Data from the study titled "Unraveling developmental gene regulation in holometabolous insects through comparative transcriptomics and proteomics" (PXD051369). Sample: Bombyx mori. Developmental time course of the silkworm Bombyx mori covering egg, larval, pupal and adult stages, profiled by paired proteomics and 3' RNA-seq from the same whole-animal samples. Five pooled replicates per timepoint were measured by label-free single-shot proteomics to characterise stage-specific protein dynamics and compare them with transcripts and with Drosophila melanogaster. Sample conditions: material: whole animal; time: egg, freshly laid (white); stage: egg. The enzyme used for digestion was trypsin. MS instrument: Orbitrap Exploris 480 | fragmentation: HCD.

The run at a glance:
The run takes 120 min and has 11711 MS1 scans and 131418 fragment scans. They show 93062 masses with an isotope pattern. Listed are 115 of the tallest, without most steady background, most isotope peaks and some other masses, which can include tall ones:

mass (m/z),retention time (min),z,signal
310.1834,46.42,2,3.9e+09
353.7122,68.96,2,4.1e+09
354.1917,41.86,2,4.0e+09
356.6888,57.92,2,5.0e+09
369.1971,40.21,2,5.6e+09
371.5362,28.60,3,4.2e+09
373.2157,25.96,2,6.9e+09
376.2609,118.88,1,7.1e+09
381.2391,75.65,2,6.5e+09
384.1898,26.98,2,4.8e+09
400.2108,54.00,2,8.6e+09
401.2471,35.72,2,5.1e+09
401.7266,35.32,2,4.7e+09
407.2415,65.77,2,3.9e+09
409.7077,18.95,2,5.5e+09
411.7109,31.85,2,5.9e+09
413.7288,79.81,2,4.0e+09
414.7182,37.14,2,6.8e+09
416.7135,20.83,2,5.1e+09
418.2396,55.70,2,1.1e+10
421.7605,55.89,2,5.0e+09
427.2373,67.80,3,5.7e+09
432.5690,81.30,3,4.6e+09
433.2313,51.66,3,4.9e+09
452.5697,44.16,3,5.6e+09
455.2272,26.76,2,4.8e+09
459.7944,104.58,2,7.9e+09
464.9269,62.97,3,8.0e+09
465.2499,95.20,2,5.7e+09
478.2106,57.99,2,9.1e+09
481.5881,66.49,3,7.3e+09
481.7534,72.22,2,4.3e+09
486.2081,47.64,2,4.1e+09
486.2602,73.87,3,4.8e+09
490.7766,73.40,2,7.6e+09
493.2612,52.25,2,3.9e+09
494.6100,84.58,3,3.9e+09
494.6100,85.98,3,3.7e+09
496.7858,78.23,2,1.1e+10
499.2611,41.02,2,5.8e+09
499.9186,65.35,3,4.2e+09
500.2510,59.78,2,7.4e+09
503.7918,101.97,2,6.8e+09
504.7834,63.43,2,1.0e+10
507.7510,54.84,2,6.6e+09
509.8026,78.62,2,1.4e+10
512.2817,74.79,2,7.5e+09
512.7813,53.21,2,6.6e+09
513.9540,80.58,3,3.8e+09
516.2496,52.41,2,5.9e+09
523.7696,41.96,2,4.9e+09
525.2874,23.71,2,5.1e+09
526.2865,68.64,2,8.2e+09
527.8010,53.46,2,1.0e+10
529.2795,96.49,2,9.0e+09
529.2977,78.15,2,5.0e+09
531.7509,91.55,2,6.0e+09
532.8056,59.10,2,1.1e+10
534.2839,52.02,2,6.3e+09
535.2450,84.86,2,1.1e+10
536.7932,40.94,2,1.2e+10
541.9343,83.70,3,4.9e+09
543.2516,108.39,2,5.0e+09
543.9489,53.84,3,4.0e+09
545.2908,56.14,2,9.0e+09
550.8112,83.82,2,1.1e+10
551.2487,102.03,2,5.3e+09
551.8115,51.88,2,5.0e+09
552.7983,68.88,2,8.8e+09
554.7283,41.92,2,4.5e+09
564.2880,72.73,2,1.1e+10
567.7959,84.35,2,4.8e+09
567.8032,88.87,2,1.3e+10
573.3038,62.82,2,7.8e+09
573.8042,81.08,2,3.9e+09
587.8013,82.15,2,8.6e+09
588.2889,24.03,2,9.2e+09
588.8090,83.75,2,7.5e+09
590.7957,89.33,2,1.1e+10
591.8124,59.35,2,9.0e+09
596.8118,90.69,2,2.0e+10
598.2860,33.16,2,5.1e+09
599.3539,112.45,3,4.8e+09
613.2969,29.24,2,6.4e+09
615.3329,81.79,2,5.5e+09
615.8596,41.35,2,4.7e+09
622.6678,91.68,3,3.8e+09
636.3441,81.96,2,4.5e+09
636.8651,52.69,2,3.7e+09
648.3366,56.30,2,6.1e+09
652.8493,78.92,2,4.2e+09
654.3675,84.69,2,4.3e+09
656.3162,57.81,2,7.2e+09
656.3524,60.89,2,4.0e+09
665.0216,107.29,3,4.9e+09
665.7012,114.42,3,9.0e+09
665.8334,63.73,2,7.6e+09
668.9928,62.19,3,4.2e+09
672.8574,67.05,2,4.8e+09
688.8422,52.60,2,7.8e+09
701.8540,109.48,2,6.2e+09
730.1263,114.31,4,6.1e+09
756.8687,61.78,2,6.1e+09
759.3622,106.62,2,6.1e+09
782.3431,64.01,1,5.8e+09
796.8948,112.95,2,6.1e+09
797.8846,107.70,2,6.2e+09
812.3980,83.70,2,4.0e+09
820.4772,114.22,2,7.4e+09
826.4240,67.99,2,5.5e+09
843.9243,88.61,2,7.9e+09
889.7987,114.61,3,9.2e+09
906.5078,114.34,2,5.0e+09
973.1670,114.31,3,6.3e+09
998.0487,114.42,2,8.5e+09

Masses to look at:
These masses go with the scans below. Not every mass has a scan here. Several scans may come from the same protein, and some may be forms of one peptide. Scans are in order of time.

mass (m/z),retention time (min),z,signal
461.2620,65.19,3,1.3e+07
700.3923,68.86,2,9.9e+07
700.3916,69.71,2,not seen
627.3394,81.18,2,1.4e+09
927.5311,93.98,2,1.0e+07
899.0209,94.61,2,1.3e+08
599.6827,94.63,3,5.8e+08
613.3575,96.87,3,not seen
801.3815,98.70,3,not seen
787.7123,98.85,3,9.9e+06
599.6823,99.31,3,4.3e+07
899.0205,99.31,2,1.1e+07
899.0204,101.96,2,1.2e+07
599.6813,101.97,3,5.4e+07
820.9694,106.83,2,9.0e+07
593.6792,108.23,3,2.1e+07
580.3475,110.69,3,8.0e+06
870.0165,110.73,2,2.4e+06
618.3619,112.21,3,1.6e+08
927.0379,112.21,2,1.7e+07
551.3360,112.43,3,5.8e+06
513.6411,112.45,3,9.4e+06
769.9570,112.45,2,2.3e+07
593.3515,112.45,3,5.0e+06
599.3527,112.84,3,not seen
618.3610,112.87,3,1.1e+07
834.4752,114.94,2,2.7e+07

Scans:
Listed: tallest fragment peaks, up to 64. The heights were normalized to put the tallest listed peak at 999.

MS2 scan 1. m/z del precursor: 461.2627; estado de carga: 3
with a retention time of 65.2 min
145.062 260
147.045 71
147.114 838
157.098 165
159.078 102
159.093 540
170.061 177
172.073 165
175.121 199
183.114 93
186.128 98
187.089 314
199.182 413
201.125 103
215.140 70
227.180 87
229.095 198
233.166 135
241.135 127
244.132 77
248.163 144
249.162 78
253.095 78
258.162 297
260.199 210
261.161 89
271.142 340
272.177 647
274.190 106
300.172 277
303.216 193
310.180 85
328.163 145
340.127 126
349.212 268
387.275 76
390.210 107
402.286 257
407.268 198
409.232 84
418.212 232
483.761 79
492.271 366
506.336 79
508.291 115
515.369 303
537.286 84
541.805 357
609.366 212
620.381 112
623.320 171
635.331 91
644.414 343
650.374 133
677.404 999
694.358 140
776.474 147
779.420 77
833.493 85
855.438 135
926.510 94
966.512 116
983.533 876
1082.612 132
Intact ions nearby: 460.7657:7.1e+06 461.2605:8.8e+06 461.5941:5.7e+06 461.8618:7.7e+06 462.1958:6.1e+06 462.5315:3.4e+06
Rank 1: LWVGN(-17.03)GQEIVRK, probability 0.45; or LWVGNGQ(-17.03)EIVRK, probability 0.25
The doubt is over which residue is modified.
Fragment assignments under the best match: 983.533 y9, 147.114 y1, 272.177 a2, 159.093 immonium W, 492.271 y9^2, 541.805 y10^2, 644.414 y5, 515.369 y4, 300.172 b2, 402.286 y3, 303.216 y2, 157.098 internal-VG, 1082.612 y10, 340.127 internal-GN(-17.03)GQ, 966.512 y9-17, 926.510 y8, 483.761 y9-17^2

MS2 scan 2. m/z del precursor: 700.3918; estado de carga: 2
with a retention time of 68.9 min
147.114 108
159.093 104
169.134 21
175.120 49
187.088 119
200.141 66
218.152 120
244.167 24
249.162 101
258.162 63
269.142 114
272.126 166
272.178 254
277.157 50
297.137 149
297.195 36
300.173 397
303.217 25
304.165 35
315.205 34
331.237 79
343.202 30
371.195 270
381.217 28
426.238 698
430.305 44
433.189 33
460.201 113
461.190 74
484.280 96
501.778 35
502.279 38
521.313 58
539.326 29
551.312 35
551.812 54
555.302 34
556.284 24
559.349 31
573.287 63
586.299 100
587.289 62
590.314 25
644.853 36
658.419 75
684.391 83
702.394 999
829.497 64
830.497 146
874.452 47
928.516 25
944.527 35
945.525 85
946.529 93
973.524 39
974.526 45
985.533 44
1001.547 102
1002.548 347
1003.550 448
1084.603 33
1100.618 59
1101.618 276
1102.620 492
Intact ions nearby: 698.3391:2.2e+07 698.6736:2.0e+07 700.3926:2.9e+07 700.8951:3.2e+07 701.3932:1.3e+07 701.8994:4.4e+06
Rank 1: LWVGN(+0.98)GQEIVRK, probability 0.70
Fragment assignments: 300.173 b2, 272.178 a2, 147.114 y1, 159.093 immonium W, 1001.547 y9, 829.497 y7, 1100.618 y10, 944.527 y8, 303.217 y2

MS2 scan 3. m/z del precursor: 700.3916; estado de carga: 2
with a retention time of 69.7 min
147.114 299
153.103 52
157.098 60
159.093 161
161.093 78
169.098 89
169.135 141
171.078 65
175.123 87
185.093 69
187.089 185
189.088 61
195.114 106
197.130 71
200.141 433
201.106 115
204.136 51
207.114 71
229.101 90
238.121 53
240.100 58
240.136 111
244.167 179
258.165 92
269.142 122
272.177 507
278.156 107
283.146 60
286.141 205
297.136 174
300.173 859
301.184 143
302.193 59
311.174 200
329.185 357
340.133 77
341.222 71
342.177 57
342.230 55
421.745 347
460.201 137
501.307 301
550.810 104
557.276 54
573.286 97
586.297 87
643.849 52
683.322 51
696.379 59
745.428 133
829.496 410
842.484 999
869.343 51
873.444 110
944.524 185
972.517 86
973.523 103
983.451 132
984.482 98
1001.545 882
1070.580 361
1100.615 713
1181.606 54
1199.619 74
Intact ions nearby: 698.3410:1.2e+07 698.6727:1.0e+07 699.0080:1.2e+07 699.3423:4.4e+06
Rank 1: LWVGN(+0.98)GQEIVRK, probability 0.99
Fragment assignments: 1001.545 y9, 300.173 b2, 1100.615 y10, 272.177 a2, 829.496 y7, 147.114 y1, 944.524 y8, 159.093 immonium W, 550.810 y10^2, 643.849 y11^2

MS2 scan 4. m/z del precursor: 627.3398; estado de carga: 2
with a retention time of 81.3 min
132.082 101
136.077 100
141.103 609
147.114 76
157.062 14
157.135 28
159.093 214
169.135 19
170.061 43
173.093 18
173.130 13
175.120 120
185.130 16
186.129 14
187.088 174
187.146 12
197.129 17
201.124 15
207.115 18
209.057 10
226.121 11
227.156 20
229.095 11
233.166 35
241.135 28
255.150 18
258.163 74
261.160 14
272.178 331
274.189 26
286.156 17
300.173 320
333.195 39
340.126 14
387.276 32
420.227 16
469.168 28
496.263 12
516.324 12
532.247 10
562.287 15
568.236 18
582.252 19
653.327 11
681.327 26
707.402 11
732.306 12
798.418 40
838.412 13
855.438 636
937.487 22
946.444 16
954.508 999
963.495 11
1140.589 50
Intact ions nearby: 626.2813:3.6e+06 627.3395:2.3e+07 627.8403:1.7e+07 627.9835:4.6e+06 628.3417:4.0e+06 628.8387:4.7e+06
Rank 1: LWVGN(-17.03)GQEIVR, probability 0.45; or LWVGNGQ(-17.03)EIVR, probability 0.25
The doubt is over which residue is modified.
Fragment assignments under the best match: 954.508 y9, 855.438 y8, 272.178 a2, 300.173 b2, 159.093 immonium W, 175.120 y1, 258.163 internal-WV-28, 1140.589 y10, 798.418 y7, 387.276 y3, 274.189 y2, 937.487 y9-17, 286.156 internal-WV, 562.287 y10-17^2, 340.126 internal-GN(-17.03)GQ, 838.412 y8-17

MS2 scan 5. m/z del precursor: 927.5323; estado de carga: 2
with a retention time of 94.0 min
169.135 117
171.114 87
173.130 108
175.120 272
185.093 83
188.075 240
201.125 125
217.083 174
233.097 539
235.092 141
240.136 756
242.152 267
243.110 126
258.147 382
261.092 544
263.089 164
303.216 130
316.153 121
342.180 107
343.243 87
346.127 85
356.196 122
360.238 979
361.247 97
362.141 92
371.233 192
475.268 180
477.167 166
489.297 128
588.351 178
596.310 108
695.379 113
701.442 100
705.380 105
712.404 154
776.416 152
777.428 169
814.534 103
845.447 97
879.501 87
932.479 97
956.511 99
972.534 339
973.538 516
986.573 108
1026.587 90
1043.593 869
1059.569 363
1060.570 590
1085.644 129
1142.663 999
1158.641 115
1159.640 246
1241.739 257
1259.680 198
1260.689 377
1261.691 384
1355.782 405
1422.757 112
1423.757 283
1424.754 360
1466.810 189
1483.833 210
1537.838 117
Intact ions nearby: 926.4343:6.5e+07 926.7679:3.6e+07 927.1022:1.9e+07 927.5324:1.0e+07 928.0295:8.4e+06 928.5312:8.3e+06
Rank 1: none found

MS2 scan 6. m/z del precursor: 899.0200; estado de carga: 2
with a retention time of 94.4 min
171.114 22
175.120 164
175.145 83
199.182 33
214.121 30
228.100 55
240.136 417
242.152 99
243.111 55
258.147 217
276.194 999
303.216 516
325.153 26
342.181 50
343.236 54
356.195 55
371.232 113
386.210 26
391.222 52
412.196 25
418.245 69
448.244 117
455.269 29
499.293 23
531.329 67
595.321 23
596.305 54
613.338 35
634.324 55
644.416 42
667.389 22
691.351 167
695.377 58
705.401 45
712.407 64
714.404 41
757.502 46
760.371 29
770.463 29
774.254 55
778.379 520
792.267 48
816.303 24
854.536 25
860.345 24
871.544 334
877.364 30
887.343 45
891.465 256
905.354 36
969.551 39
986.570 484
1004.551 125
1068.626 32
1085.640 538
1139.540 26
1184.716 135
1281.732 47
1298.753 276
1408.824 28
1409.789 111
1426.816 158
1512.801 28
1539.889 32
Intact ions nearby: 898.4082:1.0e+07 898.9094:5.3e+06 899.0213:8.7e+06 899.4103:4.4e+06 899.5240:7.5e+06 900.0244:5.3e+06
Rank 1: GSIIQNVVN(+0.98)NLIIDKR, probability 0.98
Fragment assignments: 1085.640 y9, 303.216 y2, 986.570 y8, 240.136 b3-18, 871.544 y7, 1298.753 y11, 258.147 b3, 175.120 y1, 1426.816 y12, 1184.716 y10, 371.232 b4, 1409.789 y12-17, 242.152 internal-IQ, 418.245 y3, 531.329 y4, 712.407 b7, 695.377 b7-17, 243.111 internal-QN, 356.195 internal-IQN, 596.305 b6-17, 343.236 a4, 342.181 internal-QNV, 1281.732 y11-17, 757.502 y6, 705.401 y12-17^2, 644.416 y5, 969.551 y8-17, 613.338 b6, 1539.889 y13, 214.121 internal-NV, 499.293 b5, 595.321 b6-18

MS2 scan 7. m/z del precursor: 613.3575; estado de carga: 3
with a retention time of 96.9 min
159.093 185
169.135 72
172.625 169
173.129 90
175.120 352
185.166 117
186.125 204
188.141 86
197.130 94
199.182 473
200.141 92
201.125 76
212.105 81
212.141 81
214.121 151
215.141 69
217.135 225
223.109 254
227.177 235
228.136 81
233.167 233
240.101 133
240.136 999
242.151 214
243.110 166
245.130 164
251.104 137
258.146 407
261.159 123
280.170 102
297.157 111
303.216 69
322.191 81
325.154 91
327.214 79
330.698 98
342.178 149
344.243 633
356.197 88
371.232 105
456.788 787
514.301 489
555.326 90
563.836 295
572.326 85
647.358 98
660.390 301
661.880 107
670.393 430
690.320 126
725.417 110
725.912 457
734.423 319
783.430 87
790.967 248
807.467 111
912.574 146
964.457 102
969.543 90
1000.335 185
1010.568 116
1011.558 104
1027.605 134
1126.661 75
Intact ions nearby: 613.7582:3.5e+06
Rank 1: no peptide assigned

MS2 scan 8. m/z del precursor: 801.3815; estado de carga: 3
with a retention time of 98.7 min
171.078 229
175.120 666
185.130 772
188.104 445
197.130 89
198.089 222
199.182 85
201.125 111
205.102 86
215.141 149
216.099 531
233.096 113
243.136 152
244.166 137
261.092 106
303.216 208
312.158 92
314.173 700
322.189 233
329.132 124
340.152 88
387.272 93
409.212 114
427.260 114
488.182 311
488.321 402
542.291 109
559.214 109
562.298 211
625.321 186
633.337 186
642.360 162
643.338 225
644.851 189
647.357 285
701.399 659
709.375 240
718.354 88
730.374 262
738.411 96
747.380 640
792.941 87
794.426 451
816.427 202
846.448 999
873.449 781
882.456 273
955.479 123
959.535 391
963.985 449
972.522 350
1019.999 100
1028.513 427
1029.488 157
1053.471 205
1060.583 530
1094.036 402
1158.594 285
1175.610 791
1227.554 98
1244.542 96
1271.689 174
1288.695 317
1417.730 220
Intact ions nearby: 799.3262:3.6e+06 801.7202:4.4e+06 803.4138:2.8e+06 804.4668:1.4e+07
Rank 1: unidentified

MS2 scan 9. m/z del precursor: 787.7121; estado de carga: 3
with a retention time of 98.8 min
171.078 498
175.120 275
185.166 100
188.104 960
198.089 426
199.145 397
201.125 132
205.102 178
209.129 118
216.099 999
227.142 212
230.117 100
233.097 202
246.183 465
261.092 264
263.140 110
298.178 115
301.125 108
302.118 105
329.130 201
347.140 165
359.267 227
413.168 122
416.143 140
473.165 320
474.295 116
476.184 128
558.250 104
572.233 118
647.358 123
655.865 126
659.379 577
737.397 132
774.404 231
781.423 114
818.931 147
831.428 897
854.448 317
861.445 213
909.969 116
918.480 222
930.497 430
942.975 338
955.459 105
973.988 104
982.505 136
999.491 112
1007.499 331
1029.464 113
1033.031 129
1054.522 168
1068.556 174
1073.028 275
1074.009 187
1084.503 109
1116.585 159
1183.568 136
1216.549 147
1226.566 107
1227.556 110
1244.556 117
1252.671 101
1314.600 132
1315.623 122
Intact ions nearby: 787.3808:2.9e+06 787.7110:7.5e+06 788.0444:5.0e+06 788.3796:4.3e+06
Rank 1: NTMEYC(+57.02)YKLWVGNGQEIVR isolated at M+1, probability 0.80
Fragment assignments: 216.099 b2, 188.104 a2, 198.089 b2-18, 942.975 y15^2, 1007.499 y16^2, 854.448 y8-18, 175.120 y1, 1073.028 y17^2, 861.445 y14^2, 329.130 b3-18, 347.140 b3, 476.184 b4, 781.423 y13^2, 1084.503 b18-18^2, 1252.671 y11-18

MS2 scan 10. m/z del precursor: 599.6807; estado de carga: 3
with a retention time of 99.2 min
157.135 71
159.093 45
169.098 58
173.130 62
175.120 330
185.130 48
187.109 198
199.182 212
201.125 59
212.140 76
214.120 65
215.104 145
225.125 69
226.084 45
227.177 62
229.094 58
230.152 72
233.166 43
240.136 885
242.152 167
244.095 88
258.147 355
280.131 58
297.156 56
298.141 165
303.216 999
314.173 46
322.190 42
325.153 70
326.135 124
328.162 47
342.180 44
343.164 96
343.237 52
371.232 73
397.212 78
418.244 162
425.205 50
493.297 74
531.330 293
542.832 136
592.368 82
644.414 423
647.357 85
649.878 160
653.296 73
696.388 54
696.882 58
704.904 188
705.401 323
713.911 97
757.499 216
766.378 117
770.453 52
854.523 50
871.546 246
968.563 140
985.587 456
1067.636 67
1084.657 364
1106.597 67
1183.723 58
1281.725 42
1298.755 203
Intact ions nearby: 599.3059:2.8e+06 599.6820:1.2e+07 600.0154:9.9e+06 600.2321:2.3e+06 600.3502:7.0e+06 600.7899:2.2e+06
The same neutral mass as scan 6, at another charge, but 5 min later. A modification may sit on another residue here, which would move the fragments between the two sites. Recurring here: that scan's y1, y2, y3, y4, y5, y6, y7 and y11.
Rank 1: GSIIQN(+0.98)VVNNLIIDKR, probability 0.99
Fragment assignments: 303.216 y2, 240.136 b3-18, 985.587 y8, 644.414 y5, 1084.657 y9, 258.147 b3, 175.120 y1, 705.401 y12-17^2, 531.330 y4, 871.546 y7, 757.499 y6, 199.182 internal-II-28, 1298.755 y11, 187.109 internal-N(+0.98)V-28, 704.904 y12-18^2, 242.152 internal-IQ, 418.244 y3, 649.878 y11^2, 215.104 internal-N(+0.98)V, 968.563 y8-17, 542.832 y9^2, 713.911 y12^2, 343.164 internal-QN(+0.98)V, 244.095 internal-QN(+0.98), 592.368 y10^2, 493.297 y8^2, 371.232 b4, 230.152 a3, 1067.636 y9-17, 214.120 internal-VN, 173.130 internal-SI-28, 227.177 internal-II, 201.125 internal-SI, 1183.723 y10, 229.094 internal-NN, 770.453 y13^2, 343.237 a4, 854.523 y7-17, 328.162 internal-VNN, 314.173 internal-N(+0.98)VV, 342.180 internal-NNL, 1281.725 y11-17

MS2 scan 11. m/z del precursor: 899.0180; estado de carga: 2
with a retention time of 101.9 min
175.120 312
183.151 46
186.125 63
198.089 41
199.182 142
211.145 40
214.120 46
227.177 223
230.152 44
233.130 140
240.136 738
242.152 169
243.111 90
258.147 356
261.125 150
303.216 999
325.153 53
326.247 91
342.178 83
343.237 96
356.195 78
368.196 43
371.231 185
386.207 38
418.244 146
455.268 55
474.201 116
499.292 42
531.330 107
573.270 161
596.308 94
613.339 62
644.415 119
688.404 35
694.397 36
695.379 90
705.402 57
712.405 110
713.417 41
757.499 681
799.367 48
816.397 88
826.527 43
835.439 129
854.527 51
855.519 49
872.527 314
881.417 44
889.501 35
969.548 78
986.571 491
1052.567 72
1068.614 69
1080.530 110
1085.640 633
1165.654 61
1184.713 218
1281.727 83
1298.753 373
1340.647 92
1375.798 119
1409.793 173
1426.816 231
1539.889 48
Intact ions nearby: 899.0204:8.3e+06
The same neutral mass as scan 10, in a different charge state, but 3 min later. A modification may sit on another residue here, which would move the fragments between the two sites. Recurring here: that scan's b4, y1, y2, y3, y4, y5, y6 and y11.
Rank 1: GSIIQNVVNN(+0.98)LIIDKR, probability 0.99
Fragment assignments: 303.216 y2, 240.136 b3-18, 757.499 y6, 1085.640 y9, 986.571 y8, 1298.753 y11, 258.147 b3, 872.527 y7, 175.120 y1, 1426.816 y12, 227.177 internal-II, 1184.713 y10, 371.231 b4, 1409.793 y12-17, 242.152 internal-IQ, 418.244 y3, 199.182 internal-II-28, 644.415 y5, 712.405 b7, 531.330 y4, 343.237 a4, 596.308 b6-17, 695.379 b7-17, 243.111 internal-QN, 342.178 internal-QNV, 1281.727 y11-17, 969.548 y8-17, 356.195 internal-IQN, 1068.614 y9-17, 186.125 internal-NV-28, 613.339 b6, 705.402 y12-17^2, 455.268 internal-IQNV, 1539.889 y13, 214.120 internal-NV, 230.152 a3, 499.292 b5, 694.397 b7-18

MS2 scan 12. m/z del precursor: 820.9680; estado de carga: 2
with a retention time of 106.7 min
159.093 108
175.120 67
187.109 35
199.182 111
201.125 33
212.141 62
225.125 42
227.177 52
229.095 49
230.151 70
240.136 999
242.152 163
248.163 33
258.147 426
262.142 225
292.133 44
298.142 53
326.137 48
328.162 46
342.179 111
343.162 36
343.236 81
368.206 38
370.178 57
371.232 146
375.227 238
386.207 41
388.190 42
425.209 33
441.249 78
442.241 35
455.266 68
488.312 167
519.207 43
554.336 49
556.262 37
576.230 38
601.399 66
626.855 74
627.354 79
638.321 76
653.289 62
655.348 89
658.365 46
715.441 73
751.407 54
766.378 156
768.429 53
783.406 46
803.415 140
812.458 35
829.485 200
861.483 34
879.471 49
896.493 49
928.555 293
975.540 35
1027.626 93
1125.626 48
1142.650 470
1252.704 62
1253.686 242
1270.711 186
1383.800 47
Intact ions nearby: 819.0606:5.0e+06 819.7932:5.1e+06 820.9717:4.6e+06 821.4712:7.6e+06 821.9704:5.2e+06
Compared with scan 10, the neutral mass is about 156.10 Da lighter. The peaks in common include that scan's b3 and b4. Shifted by that mass: that scan's y3 to 262.142 (y2 here), y4 to 375.227 (y3 here), y5 to 488.312 (y4 here), y6 to 601.399 (y5 here), y7 to 715.441 (y6 here).
Rank 1: GSIIQN(+0.98)VVNNLIIDK, probability 0.99
Fragment assignments: 240.136 b3-18, 1142.650 y10, 258.147 b3, 928.555 y8, 1253.686 y11-17, 375.227 y3, 262.142 y2, 829.485 y7, 1270.711 y11, 488.312 y4, 242.152 internal-IQ, 371.232 b4, 199.182 internal-II-28, 342.179 internal-NNL, 1027.626 y9, 343.236 a4, 627.354 y11-18^2 iso1, 441.249 internal-VNNL, 626.855 y11-18^2, 715.441 y6, 230.151 a3, 455.266 internal-NNLI, 601.399 y5, 1252.704 y11-18, 227.177 internal-II, 229.095 internal-NN, 1125.626 y10-17, 1383.800 y12, 328.162 internal-VNN, 343.162 internal-QN(+0.98)V, 812.458 b8, 201.125 internal-SI

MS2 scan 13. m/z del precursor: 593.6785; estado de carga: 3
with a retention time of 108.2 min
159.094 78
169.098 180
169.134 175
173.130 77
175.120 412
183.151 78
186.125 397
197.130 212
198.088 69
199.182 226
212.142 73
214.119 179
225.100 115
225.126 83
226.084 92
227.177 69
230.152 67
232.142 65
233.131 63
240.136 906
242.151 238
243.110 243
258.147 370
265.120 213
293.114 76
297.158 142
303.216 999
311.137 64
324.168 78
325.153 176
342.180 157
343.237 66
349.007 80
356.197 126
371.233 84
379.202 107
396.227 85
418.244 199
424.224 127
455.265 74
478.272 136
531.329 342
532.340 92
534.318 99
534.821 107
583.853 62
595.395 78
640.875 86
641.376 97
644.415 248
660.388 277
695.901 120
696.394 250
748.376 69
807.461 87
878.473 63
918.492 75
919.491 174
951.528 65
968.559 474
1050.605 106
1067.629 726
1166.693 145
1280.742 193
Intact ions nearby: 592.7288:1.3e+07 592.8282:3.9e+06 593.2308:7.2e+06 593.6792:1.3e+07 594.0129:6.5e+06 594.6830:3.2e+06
Rank 1: GSIIQNVVNN(-17.03)LIIDKR, probability 0.35; or GSIIQNVVN(-17.03)NLIIDKR, probability 0.35
The doubt is over which residue is modified.
Fragment assignments under the best match: 303.216 y2, 240.136 b3-18, 1067.629 y9, 968.559 y8, 175.120 y1, 186.125 internal-NV-28, 258.147 b3, 531.329 y4, 696.394 y12-17^2, 644.415 y5, 243.110 internal-QN, 242.151 internal-IQ, 199.182 internal-II-28, 418.244 y3, 1280.742 y11, 214.119 internal-NV, 325.153 internal-NN(-17.03)L, 342.180 internal-QNV, 1166.693 y10, 424.224 internal-VNN(-17.03)L, 356.197 internal-IQN, 695.901 y12-18^2, 534.821 y9^2 iso1, 1050.605 y9-17, 534.318 y9^2, 641.376 y11^2 iso1, 640.875 y11^2, 371.233 b4, 455.265 internal-IQNV, 227.177 internal-II, 230.152 a3, 343.237 a4, 951.528 y8-17, 311.137 internal-VNN(-17.03), 583.853 y10^2

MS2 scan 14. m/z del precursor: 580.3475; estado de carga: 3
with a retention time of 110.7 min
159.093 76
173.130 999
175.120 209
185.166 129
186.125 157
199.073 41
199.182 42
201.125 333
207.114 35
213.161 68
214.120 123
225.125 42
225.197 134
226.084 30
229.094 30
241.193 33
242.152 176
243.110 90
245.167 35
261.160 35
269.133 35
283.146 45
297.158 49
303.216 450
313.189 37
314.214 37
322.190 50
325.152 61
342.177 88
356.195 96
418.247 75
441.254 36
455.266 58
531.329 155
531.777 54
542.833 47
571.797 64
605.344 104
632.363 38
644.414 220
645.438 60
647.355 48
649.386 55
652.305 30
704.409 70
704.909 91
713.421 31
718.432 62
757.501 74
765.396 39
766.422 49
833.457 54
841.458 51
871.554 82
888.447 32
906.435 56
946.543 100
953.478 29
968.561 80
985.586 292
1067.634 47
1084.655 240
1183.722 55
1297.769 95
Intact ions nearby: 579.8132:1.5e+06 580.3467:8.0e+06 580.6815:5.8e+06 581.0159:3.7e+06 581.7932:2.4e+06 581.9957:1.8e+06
Relative to scan 10, this peptide measures about 58.00 Da lighter. Shared peaks include that scan's y3, y4, y5, y6, y8, y9, y9^2 and y10.
Rank 1: SIIQNVVNNLIIDKR, probability 0.99
Fragment assignments: 173.130 a2, 303.216 y2, 201.125 b2, 985.586 y8, 1084.655 y9, 644.414 y5, 175.120 y1, 242.152 internal-IQ, 186.125 internal-NV-28, 531.329 y4, 214.120 internal-NV, 356.195 internal-IQN, 1297.769 y11, 704.909 y12-17^2, 243.110 internal-QN, 342.177 internal-QNV, 968.561 y8-17, 418.247 y3, 757.501 y6, 704.409 y12-18^2, 455.266 internal-IQNV, 1183.722 y10, 649.386 y11^2, 1067.634 y9-17, 542.833 y9^2, 313.189 internal-NVV, 713.421 y12^2, 229.094 internal-NN

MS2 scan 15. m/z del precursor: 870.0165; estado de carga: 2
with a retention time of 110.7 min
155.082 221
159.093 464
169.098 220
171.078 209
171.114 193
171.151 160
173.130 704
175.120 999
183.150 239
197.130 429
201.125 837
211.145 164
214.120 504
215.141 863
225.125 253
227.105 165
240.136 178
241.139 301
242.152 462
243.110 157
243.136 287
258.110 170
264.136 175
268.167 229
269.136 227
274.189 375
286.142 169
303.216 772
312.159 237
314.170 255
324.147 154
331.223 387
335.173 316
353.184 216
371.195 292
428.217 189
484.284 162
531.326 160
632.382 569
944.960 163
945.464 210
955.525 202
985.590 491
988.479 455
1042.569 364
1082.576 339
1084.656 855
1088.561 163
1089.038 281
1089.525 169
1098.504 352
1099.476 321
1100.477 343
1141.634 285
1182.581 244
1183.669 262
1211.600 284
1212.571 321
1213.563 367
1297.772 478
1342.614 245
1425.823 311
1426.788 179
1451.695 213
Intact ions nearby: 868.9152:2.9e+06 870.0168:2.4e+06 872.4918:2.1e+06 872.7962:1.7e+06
The same neutral mass as scan 14, at another charge and at about the same time. The peaks in common include that scan's b2, y1, y2, y4, y8, y9 and y11.
Rank 1: SIIQNVVNNLIIDKR, probability 0.99
Fragment assignments: 175.120 y1, 1084.656 y9, 201.125 b2, 303.216 y2, 173.130 a2, 985.590 y8, 1297.772 y11, 1425.823 y12, 484.284 y8-18^2, 531.326 y4

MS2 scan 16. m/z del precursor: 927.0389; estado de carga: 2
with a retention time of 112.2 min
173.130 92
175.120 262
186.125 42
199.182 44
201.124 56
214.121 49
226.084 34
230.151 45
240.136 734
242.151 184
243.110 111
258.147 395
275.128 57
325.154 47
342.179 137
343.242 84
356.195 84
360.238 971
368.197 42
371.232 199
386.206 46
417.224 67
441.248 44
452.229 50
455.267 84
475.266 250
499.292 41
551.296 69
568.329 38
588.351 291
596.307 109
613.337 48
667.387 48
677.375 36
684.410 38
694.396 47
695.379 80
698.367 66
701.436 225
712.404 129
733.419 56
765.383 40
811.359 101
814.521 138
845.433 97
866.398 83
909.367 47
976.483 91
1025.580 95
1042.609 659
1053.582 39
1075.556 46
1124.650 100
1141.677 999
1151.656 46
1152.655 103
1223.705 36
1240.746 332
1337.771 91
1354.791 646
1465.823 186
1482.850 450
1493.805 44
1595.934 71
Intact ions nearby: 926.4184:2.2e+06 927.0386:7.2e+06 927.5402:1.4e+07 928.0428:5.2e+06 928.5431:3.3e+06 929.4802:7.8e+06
Relative to scan 6, this peptide measures about 56.04 Da heavier. The peaks in common include that scan's b3, b4, b5, b6, b7 and y1. Shifted by that mass: scan 6's y8 to 1042.609, y9 to 1141.677, y10 to 1240.746, y11 to 1354.791, y12 to 1482.850.
Rank 1: GSIIQNVVNNLIIDK(+57.02)R, probability 0.90
Fragment assignments: 1141.677 y9, 360.238 y2, 240.136 b3-18, 1042.609 y8, 1354.791 y11, 1482.850 y12, 258.147 b3, 1240.746 y10, 588.351 y4, 175.120 y1, 475.266 y3, 701.436 y5, 371.232 b4, 1465.823 y12-17, 242.151 internal-IQ, 814.521 y6, 342.179 internal-QNV, 712.404 b7, 243.110 internal-QN, 596.307 b6-17, 1152.655 b11, 1124.650 y9-17, 1025.580 y8-17, 173.130 internal-SI-28, 1337.771 y11-17, 455.267 internal-IQNV, 356.195 internal-IQN, 695.379 b7-17, 1595.934 y13, 201.124 internal-SI, 733.419 y12-17^2, 214.121 internal-NV, 613.337 b6, 694.396 b7-18, 230.151 a3, 441.248 internal-QNVV, 186.125 internal-NV-28, 499.292 b5, 684.410 y5-17

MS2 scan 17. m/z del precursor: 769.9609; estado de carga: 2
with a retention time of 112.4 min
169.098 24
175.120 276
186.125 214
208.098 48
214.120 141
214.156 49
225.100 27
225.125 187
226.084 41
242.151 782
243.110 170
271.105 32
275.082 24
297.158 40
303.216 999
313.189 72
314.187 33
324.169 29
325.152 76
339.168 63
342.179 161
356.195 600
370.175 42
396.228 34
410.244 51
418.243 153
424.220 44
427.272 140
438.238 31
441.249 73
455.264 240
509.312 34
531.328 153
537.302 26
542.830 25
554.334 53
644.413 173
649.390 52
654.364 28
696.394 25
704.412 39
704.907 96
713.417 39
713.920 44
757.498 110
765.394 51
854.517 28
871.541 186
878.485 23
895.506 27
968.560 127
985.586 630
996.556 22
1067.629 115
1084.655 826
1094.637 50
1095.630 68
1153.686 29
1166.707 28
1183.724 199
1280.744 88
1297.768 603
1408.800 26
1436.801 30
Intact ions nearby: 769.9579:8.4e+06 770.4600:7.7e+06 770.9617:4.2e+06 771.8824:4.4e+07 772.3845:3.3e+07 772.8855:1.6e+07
Relative to scan 15, the neutral mass is about 200.11 Da lighter. Recurring here: scan 15's y1, y2, y4, y8, y9 and y11.
Rank 1: IQNVVNNLIIDKR, probability 0.99
Fragment assignments: 303.216 y2, 1084.655 y9, 242.151 b2, 985.586 y8, 1297.768 y11, 356.195 b3, 175.120 y1, 455.264 b4, 186.125 internal-NV-28, 1183.724 y10, 225.125 b2-17, 871.541 y7, 644.413 y5, 243.110 internal-QN, 342.179 internal-QNV, 418.243 y3, 531.328 y4, 214.120 internal-NV, 427.272 y7-18^2, 968.560 y8-17, 1067.629 y9-17, 757.498 y6, 704.907 y12-17^2, 1280.744 y11-17, 441.249 internal-QNVV, 313.189 internal-NVV, 339.168 b3-17, 554.334 b5, 649.390 y11^2, 765.394 b7-17, 214.156 a2, 713.920 y12^2 iso1, 713.417 y12^2, 704.412 y12-18^2, 438.238 b4-17, 1166.707 y10-17, 854.517 y7-17, 895.506 b8, 1408.800 y12-17, 537.302 b5-17, 542.830 y9^2, 878.485 b8-17

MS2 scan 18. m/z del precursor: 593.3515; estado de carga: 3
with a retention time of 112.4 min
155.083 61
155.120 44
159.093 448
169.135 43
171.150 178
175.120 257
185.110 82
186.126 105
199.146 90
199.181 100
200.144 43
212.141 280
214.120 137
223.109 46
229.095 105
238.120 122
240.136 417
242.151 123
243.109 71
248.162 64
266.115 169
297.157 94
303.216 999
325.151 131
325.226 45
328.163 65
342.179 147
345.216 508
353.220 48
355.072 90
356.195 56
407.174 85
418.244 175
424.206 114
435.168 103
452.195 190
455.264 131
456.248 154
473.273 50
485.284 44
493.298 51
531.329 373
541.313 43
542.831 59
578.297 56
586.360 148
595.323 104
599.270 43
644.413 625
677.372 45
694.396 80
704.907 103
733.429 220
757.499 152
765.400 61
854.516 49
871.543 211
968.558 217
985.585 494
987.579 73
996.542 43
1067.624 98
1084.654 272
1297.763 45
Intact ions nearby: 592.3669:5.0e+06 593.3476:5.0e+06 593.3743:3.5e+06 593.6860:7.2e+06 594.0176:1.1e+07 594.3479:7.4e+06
Compared with scan 10, the neutral mass is about 18.99 Da lighter. The peaks in common include that scan's y4, y5, y6, y7, y8, y8^2, y9 and y9^2.
Rank 1: GS(-18.01)IIQNVVNNLIIDKR, probability 0.85
Fragment assignments: 303.216 y2, 644.413 y5, 985.585 y8, 240.136 b3, 531.329 y4, 212.141 a3, 1084.654 y9, 175.120 y1, 968.558 y8-17, 871.543 y7, 171.150 internal-VV-28, 418.244 y3, 757.499 y6, 342.179 internal-QNV, 214.120 internal-NV, 455.264 internal-IQNV, 242.151 internal-IQ, 229.095 internal-NN, 186.126 internal-NV-28, 595.323 b6, 704.907 y12-17^2, 1067.624 y9-17, 199.146 internal-VV, 694.396 b7, 243.109 internal-QN, 328.163 internal-VNN, 542.831 y9^2, 578.297 b6-17, 356.195 internal-IQN, 493.298 y8^2, 854.516 y7-17, 353.220 b4, 1297.763 y11, 677.372 b7-17, 325.226 a4

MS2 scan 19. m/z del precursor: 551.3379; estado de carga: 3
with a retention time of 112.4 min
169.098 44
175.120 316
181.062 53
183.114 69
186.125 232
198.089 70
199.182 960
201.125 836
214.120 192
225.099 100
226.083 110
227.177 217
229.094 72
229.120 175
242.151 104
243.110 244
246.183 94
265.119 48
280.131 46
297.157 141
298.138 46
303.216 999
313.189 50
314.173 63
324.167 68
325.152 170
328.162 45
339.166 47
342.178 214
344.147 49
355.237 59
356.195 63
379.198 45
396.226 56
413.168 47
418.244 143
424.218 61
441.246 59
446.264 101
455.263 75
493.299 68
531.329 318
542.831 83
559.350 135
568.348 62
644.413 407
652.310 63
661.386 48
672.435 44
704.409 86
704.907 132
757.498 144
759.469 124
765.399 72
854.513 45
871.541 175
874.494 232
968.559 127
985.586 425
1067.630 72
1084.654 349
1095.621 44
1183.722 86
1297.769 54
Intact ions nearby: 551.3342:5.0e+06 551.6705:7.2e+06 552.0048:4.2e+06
Against scan 15, the neutral mass is about 87.03 Da lighter. Recurring here: that scan's y1, y2, y4, y8, y9 and y11.
Rank 1: IIQNVVNNLIIDKR, probability 0.99
Fragment assignments: 303.216 y2, 199.182 a2, 201.125 internal-ID-28, 985.586 y8, 644.413 y5, 1084.654 y9, 531.329 y4, 175.120 y1, 243.110 internal-QN, 186.125 internal-NV-28, 227.177 b2, 342.178 internal-QNV, 214.120 internal-NV, 229.120 internal-ID, 871.541 y7, 757.498 y6, 418.244 y3, 704.907 y12-17^2, 968.559 y8-17, 242.151 internal-IQ, 704.409 y12-18^2, 1183.722 y10, 542.831 y9^2, 455.263 internal-IQNV, 1067.630 y9-17, 229.094 internal-NN, 493.299 y8^2, 356.195 internal-IQN, 568.348 b5, 441.246 internal-QNVV, 355.237 b3, 1297.769 y11, 313.189 internal-NVV, 328.162 internal-VNN, 854.513 y7-17

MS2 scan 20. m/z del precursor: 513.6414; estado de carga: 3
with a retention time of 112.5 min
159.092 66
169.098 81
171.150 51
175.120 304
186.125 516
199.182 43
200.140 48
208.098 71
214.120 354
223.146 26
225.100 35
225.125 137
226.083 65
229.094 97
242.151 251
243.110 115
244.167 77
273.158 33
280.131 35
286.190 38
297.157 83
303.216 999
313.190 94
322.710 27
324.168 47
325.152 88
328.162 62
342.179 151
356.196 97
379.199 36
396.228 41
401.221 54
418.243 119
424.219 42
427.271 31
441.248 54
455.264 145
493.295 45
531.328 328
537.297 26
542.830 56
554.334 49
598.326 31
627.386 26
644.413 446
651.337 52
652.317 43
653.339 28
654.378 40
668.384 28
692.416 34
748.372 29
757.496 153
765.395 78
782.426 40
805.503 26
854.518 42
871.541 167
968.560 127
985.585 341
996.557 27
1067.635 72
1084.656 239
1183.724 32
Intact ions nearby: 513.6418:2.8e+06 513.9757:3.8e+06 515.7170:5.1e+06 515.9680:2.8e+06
The same neutral mass as scan 17, at another charge and at about the same time. The peaks in common include scan 17's y4, y5, y6, y7, y8, y9, y9^2 and y10.
Rank 1: IQNVVNNLIIDKR, probability 0.99
Fragment assignments: 303.216 y2, 186.125 internal-NV-28, 644.413 y5, 214.120 internal-NV, 985.585 y8, 531.328 y4, 175.120 y1, 242.151 b2, 1084.656 y9, 871.541 y7, 757.496 y6, 342.179 internal-QNV, 455.264 b4, 225.125 b2-17, 968.560 y8-17, 418.243 y3, 243.110 internal-QN, 229.094 internal-NN, 356.196 b3, 313.190 internal-NVV, 765.395 b7-17, 1067.635 y9-17, 328.162 internal-VNN, 542.830 y9^2, 401.221 y3-17, 441.248 internal-QNVV, 554.334 b5, 493.295 y8^2, 854.518 y7-17, 782.426 b7, 286.190 y2-17, 1183.724 y10, 427.271 y7-18^2, 322.710 y5^2, 627.386 y5-17

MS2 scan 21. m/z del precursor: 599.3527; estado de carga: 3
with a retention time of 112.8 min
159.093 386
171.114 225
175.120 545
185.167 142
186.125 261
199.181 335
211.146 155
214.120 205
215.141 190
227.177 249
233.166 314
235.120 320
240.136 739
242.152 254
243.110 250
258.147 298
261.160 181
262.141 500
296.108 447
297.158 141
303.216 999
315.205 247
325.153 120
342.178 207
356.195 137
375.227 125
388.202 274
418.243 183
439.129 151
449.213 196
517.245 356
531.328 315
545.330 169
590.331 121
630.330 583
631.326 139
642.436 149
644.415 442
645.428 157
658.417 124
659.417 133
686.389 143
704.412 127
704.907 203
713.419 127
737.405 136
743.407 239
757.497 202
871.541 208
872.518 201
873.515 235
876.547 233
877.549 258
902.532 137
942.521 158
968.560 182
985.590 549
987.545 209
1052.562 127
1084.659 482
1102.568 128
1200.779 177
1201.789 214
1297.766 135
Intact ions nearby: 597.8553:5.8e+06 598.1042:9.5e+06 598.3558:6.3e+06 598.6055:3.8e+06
Relative to scan 16, the neutral mass is about 57.03 Da lighter. Shared peaks include that scan's b3 and y1. Moved by the same mass: that scan's y2 to 303.216, y3 to 418.243, y4 to 531.328, y5 to 644.415, y6 to 757.497.
Rank 1: GSIIQNVVNNLIIDKR, probability 0.99
Fragment assignments: 303.216 y2, 240.136 b3-18, 985.590 y8, 175.120 y1, 1084.659 y9, 644.415 y5, 531.328 y4, 258.147 b3, 871.541 y7, 342.178 internal-QNV, 704.907 y12-17^2, 757.497 y6, 418.243 y3, 968.560 y8-17, 356.195 internal-IQN, 1297.766 y11, 713.419 y12^2, 704.412 y12-18^2

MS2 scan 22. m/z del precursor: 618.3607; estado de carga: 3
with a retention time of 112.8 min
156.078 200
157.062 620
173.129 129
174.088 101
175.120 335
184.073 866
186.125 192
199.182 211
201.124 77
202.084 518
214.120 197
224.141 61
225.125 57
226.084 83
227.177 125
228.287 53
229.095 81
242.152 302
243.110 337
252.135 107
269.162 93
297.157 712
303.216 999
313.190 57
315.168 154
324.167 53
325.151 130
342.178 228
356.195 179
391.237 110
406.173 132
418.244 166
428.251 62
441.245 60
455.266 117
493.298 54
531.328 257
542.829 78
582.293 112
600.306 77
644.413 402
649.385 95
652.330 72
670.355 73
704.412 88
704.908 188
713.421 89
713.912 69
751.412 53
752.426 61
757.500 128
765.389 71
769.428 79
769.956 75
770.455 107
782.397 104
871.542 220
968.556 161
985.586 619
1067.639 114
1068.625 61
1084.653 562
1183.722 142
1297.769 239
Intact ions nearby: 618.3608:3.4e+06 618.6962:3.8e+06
Against scan 21, the neutral mass is about 57.02 Da heavier. Shared peaks include that scan's y4, y5, y6, y7, y8, y9, y11 and y12^2. Moved by the same mass: that scan's b3 to 315.168.
Rank 1: (+57.02)-GSIIQNVVNNLIIDKR, probability 0.70
Fragment assignments: 303.216 y2, 184.073 b2-18, 297.157 b3-18, 985.586 y8, 1084.653 y9, 202.084 b2, 644.413 y5, 243.110 internal-QN, 175.120 y1, 242.152 internal-IQ, 531.328 y4, 1297.769 y11, 342.178 internal-QNV, 871.542 y7, 199.182 internal-II-28, 214.120 internal-NV, 186.125 internal-NV-28, 704.908 y12-17^2, 356.195 internal-IQN, 418.244 y3, 968.556 y8-17, 315.168 b3, 1183.722 y10, 173.129 internal-SI-28, 757.500 y6, 227.177 internal-II, 455.266 internal-IQNV, 770.455 y13^2 iso1, 174.088 a2, 649.385 y11^2, 713.421 y12^2, 704.412 y12-18^2, 229.095 internal-NN, 769.428 b7, 542.829 y9^2, 201.124 internal-SI, 769.956 y13^2, 670.355 b6, 428.251 b4, 441.245 internal-QNVV, 313.190 internal-NVV, 493.298 y8^2, 751.412 b7-18

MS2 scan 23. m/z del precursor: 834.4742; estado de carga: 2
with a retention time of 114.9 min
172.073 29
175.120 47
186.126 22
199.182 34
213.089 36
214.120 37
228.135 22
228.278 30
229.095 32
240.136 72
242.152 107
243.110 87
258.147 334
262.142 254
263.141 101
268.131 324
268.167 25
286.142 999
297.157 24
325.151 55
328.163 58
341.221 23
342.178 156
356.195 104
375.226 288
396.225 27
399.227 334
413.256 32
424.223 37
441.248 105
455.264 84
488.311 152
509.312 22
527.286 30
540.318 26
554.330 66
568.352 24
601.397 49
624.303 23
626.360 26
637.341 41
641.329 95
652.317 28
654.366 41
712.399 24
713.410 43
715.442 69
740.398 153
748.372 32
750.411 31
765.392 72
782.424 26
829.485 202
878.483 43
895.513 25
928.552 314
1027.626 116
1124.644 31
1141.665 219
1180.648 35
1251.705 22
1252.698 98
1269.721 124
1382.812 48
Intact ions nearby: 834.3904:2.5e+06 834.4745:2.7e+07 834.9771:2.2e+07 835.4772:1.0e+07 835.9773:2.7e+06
Against scan 12, this peptide measures about 27.01 Da heavier. Shared peaks include that scan's y2, y3, y4, y5, y6, y7, y8 and y9.
Rank 1: (+27.99)-GSIIQNVVNNLIIDK, probability 0.80; or GS(+27.99)IIQNVVNNLIIDK, probability 0.05
The doubt is over which residue is modified.
Fragment assignments under the best match: 286.142 b3, 399.227 b4, 258.147 a3, 268.131 b3-18, 928.552 y8, 375.226 y3, 262.142 y2, 1141.665 y10, 829.485 y7, 342.178 internal-QNV, 740.398 b7, 488.311 y4, 1269.721 y11, 1027.626 y9, 242.152 internal-IQ, 441.248 internal-QNVV, 356.195 internal-IQN, 1252.698 y11-17, 641.329 b6, 243.110 internal-QN, 455.264 internal-IQNV, 715.442 y6, 328.163 internal-VNN, 601.397 y5, 1382.812 y12, 214.120 internal-NV, 1180.648 b11, 229.095 internal-NN, 1124.644 y10-17, 527.286 b5, 626.360 y11-18^2, 712.399 a7, 341.221 internal-NLI, 624.303 b6-17, 186.126 internal-NV-28, 228.135 internal-NL, 1251.705 y11-18

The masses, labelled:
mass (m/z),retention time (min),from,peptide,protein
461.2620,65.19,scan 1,LWVGN(-17.03)GQEIVRK (only a guess),"Low molecular mass lipoprotein PBMHPC-23 (P09338), if the peptide is right"
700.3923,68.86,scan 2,LWVGN(+0.98)GQEIVRK (uncertain),"Low molecular mass lipoprotein PBMHPC-23 (P09338), if the peptide is right"
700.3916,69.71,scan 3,LWVGN(+0.98)GQEIVRK,Low molecular mass lipoprotein PBMHPC-23 (P09338)
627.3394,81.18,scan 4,LWVGN(-17.03)GQEIVR (only a guess),"Low molecular mass lipoprotein PBMHPC-23 (P09338), if the peptide is right"
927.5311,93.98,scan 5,unlabelled,-
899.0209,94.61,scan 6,GSIIQNVVN(+0.98)NLIIDKR,Low molecular mass lipoprotein PBMHPC-23 (P09338)
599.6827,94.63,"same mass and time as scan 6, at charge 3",GSIIQNVVN(+0.98)NLIIDKR,Low molecular mass lipoprotein PBMHPC-23 (P09338)
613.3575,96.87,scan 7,unlabelled,-
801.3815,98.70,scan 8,unlabelled,-
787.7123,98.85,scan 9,NTMEYC(+57.02)YKLWVGNGQEIVR isolated at M+1 (uncertain),"Low molecular mass lipoprotein PBMHPC-23 (P09338), if the peptide is right"
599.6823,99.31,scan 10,GSIIQN(+0.98)VVNNLIIDKR,Low molecular mass lipoprotein PBMHPC-23 (P09338)
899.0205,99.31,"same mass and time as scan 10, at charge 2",GSIIQN(+0.98)VVNNLIIDKR,Low molecular mass lipoprotein PBMHPC-23 (P09338)
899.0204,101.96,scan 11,GSIIQNVVNN(+0.98)LIIDKR,Low molecular mass lipoprotein PBMHPC-23 (P09338)
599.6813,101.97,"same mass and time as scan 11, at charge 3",GSIIQNVVNN(+0.98)LIIDKR,Low molecular mass lipoprotein PBMHPC-23 (P09338)
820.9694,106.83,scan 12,GSIIQN(+0.98)VVNNLIIDK,Low molecular mass lipoprotein PBMHPC-23 (P09338) (or a close relative)
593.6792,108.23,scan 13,GSIIQNVVNN(-17.03)LIIDKR (only a guess),"Low molecular mass lipoprotein PBMHPC-23 (P09338), if the peptide is right"
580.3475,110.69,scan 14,SIIQNVVNNLIIDKR,Low molecular mass lipoprotein PBMHPC-23 (P09338)
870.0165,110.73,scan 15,SIIQNVVNNLIIDKR,Low molecular mass lipoprotein PBMHPC-23 (P09338)
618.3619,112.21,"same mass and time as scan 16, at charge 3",GSIIQNVVNNLIIDK(+57.02)R,Low molecular mass lipoprotein PBMHPC-23 (P09338)
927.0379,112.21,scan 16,GSIIQNVVNNLIIDK(+57.02)R,Low molecular mass lipoprotein PBMHPC-23 (P09338)
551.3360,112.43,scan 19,IIQNVVNNLIIDKR,Low molecular mass lipoprotein PBMHPC-23 (P09338)
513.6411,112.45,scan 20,IQNVVNNLIIDKR,Low molecular mass lipoprotein PBMHPC-23 (P09338)
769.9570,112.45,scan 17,IQNVVNNLIIDKR,Low molecular mass lipoprotein PBMHPC-23 (P09338)
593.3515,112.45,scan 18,GS(-18.01)IIQNVVNNLIIDKR,Low molecular mass lipoprotein PBMHPC-23 (P09338)
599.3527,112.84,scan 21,GSIIQNVVNNLIIDKR,Low molecular mass lipoprotein PBMHPC-23 (P09338)
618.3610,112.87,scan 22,(+57.02)-GSIIQNVVNNLIIDKR (uncertain),"Low molecular mass lipoprotein PBMHPC-23 (P09338), if the peptide is right"
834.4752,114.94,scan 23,(+27.99)-GSIIQNVVNNLIIDK (site uncertain),Low molecular mass lipoprotein PBMHPC-23 (P09338) (or a close relative)

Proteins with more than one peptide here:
- Scans 3, 6, 10, 11, 12, 14, 15, 16, 17, 18, 19, 20, 21 and 23: 6 peptides of Low molecular mass lipoprotein PBMHPC-23 (P09338). These scans cover residues 62-77 and 87-98 of its 264 residues. 1 of the peptides could also come from a close relative. Scans 1, 2, 4, 9, 13 and 22 may belong here too.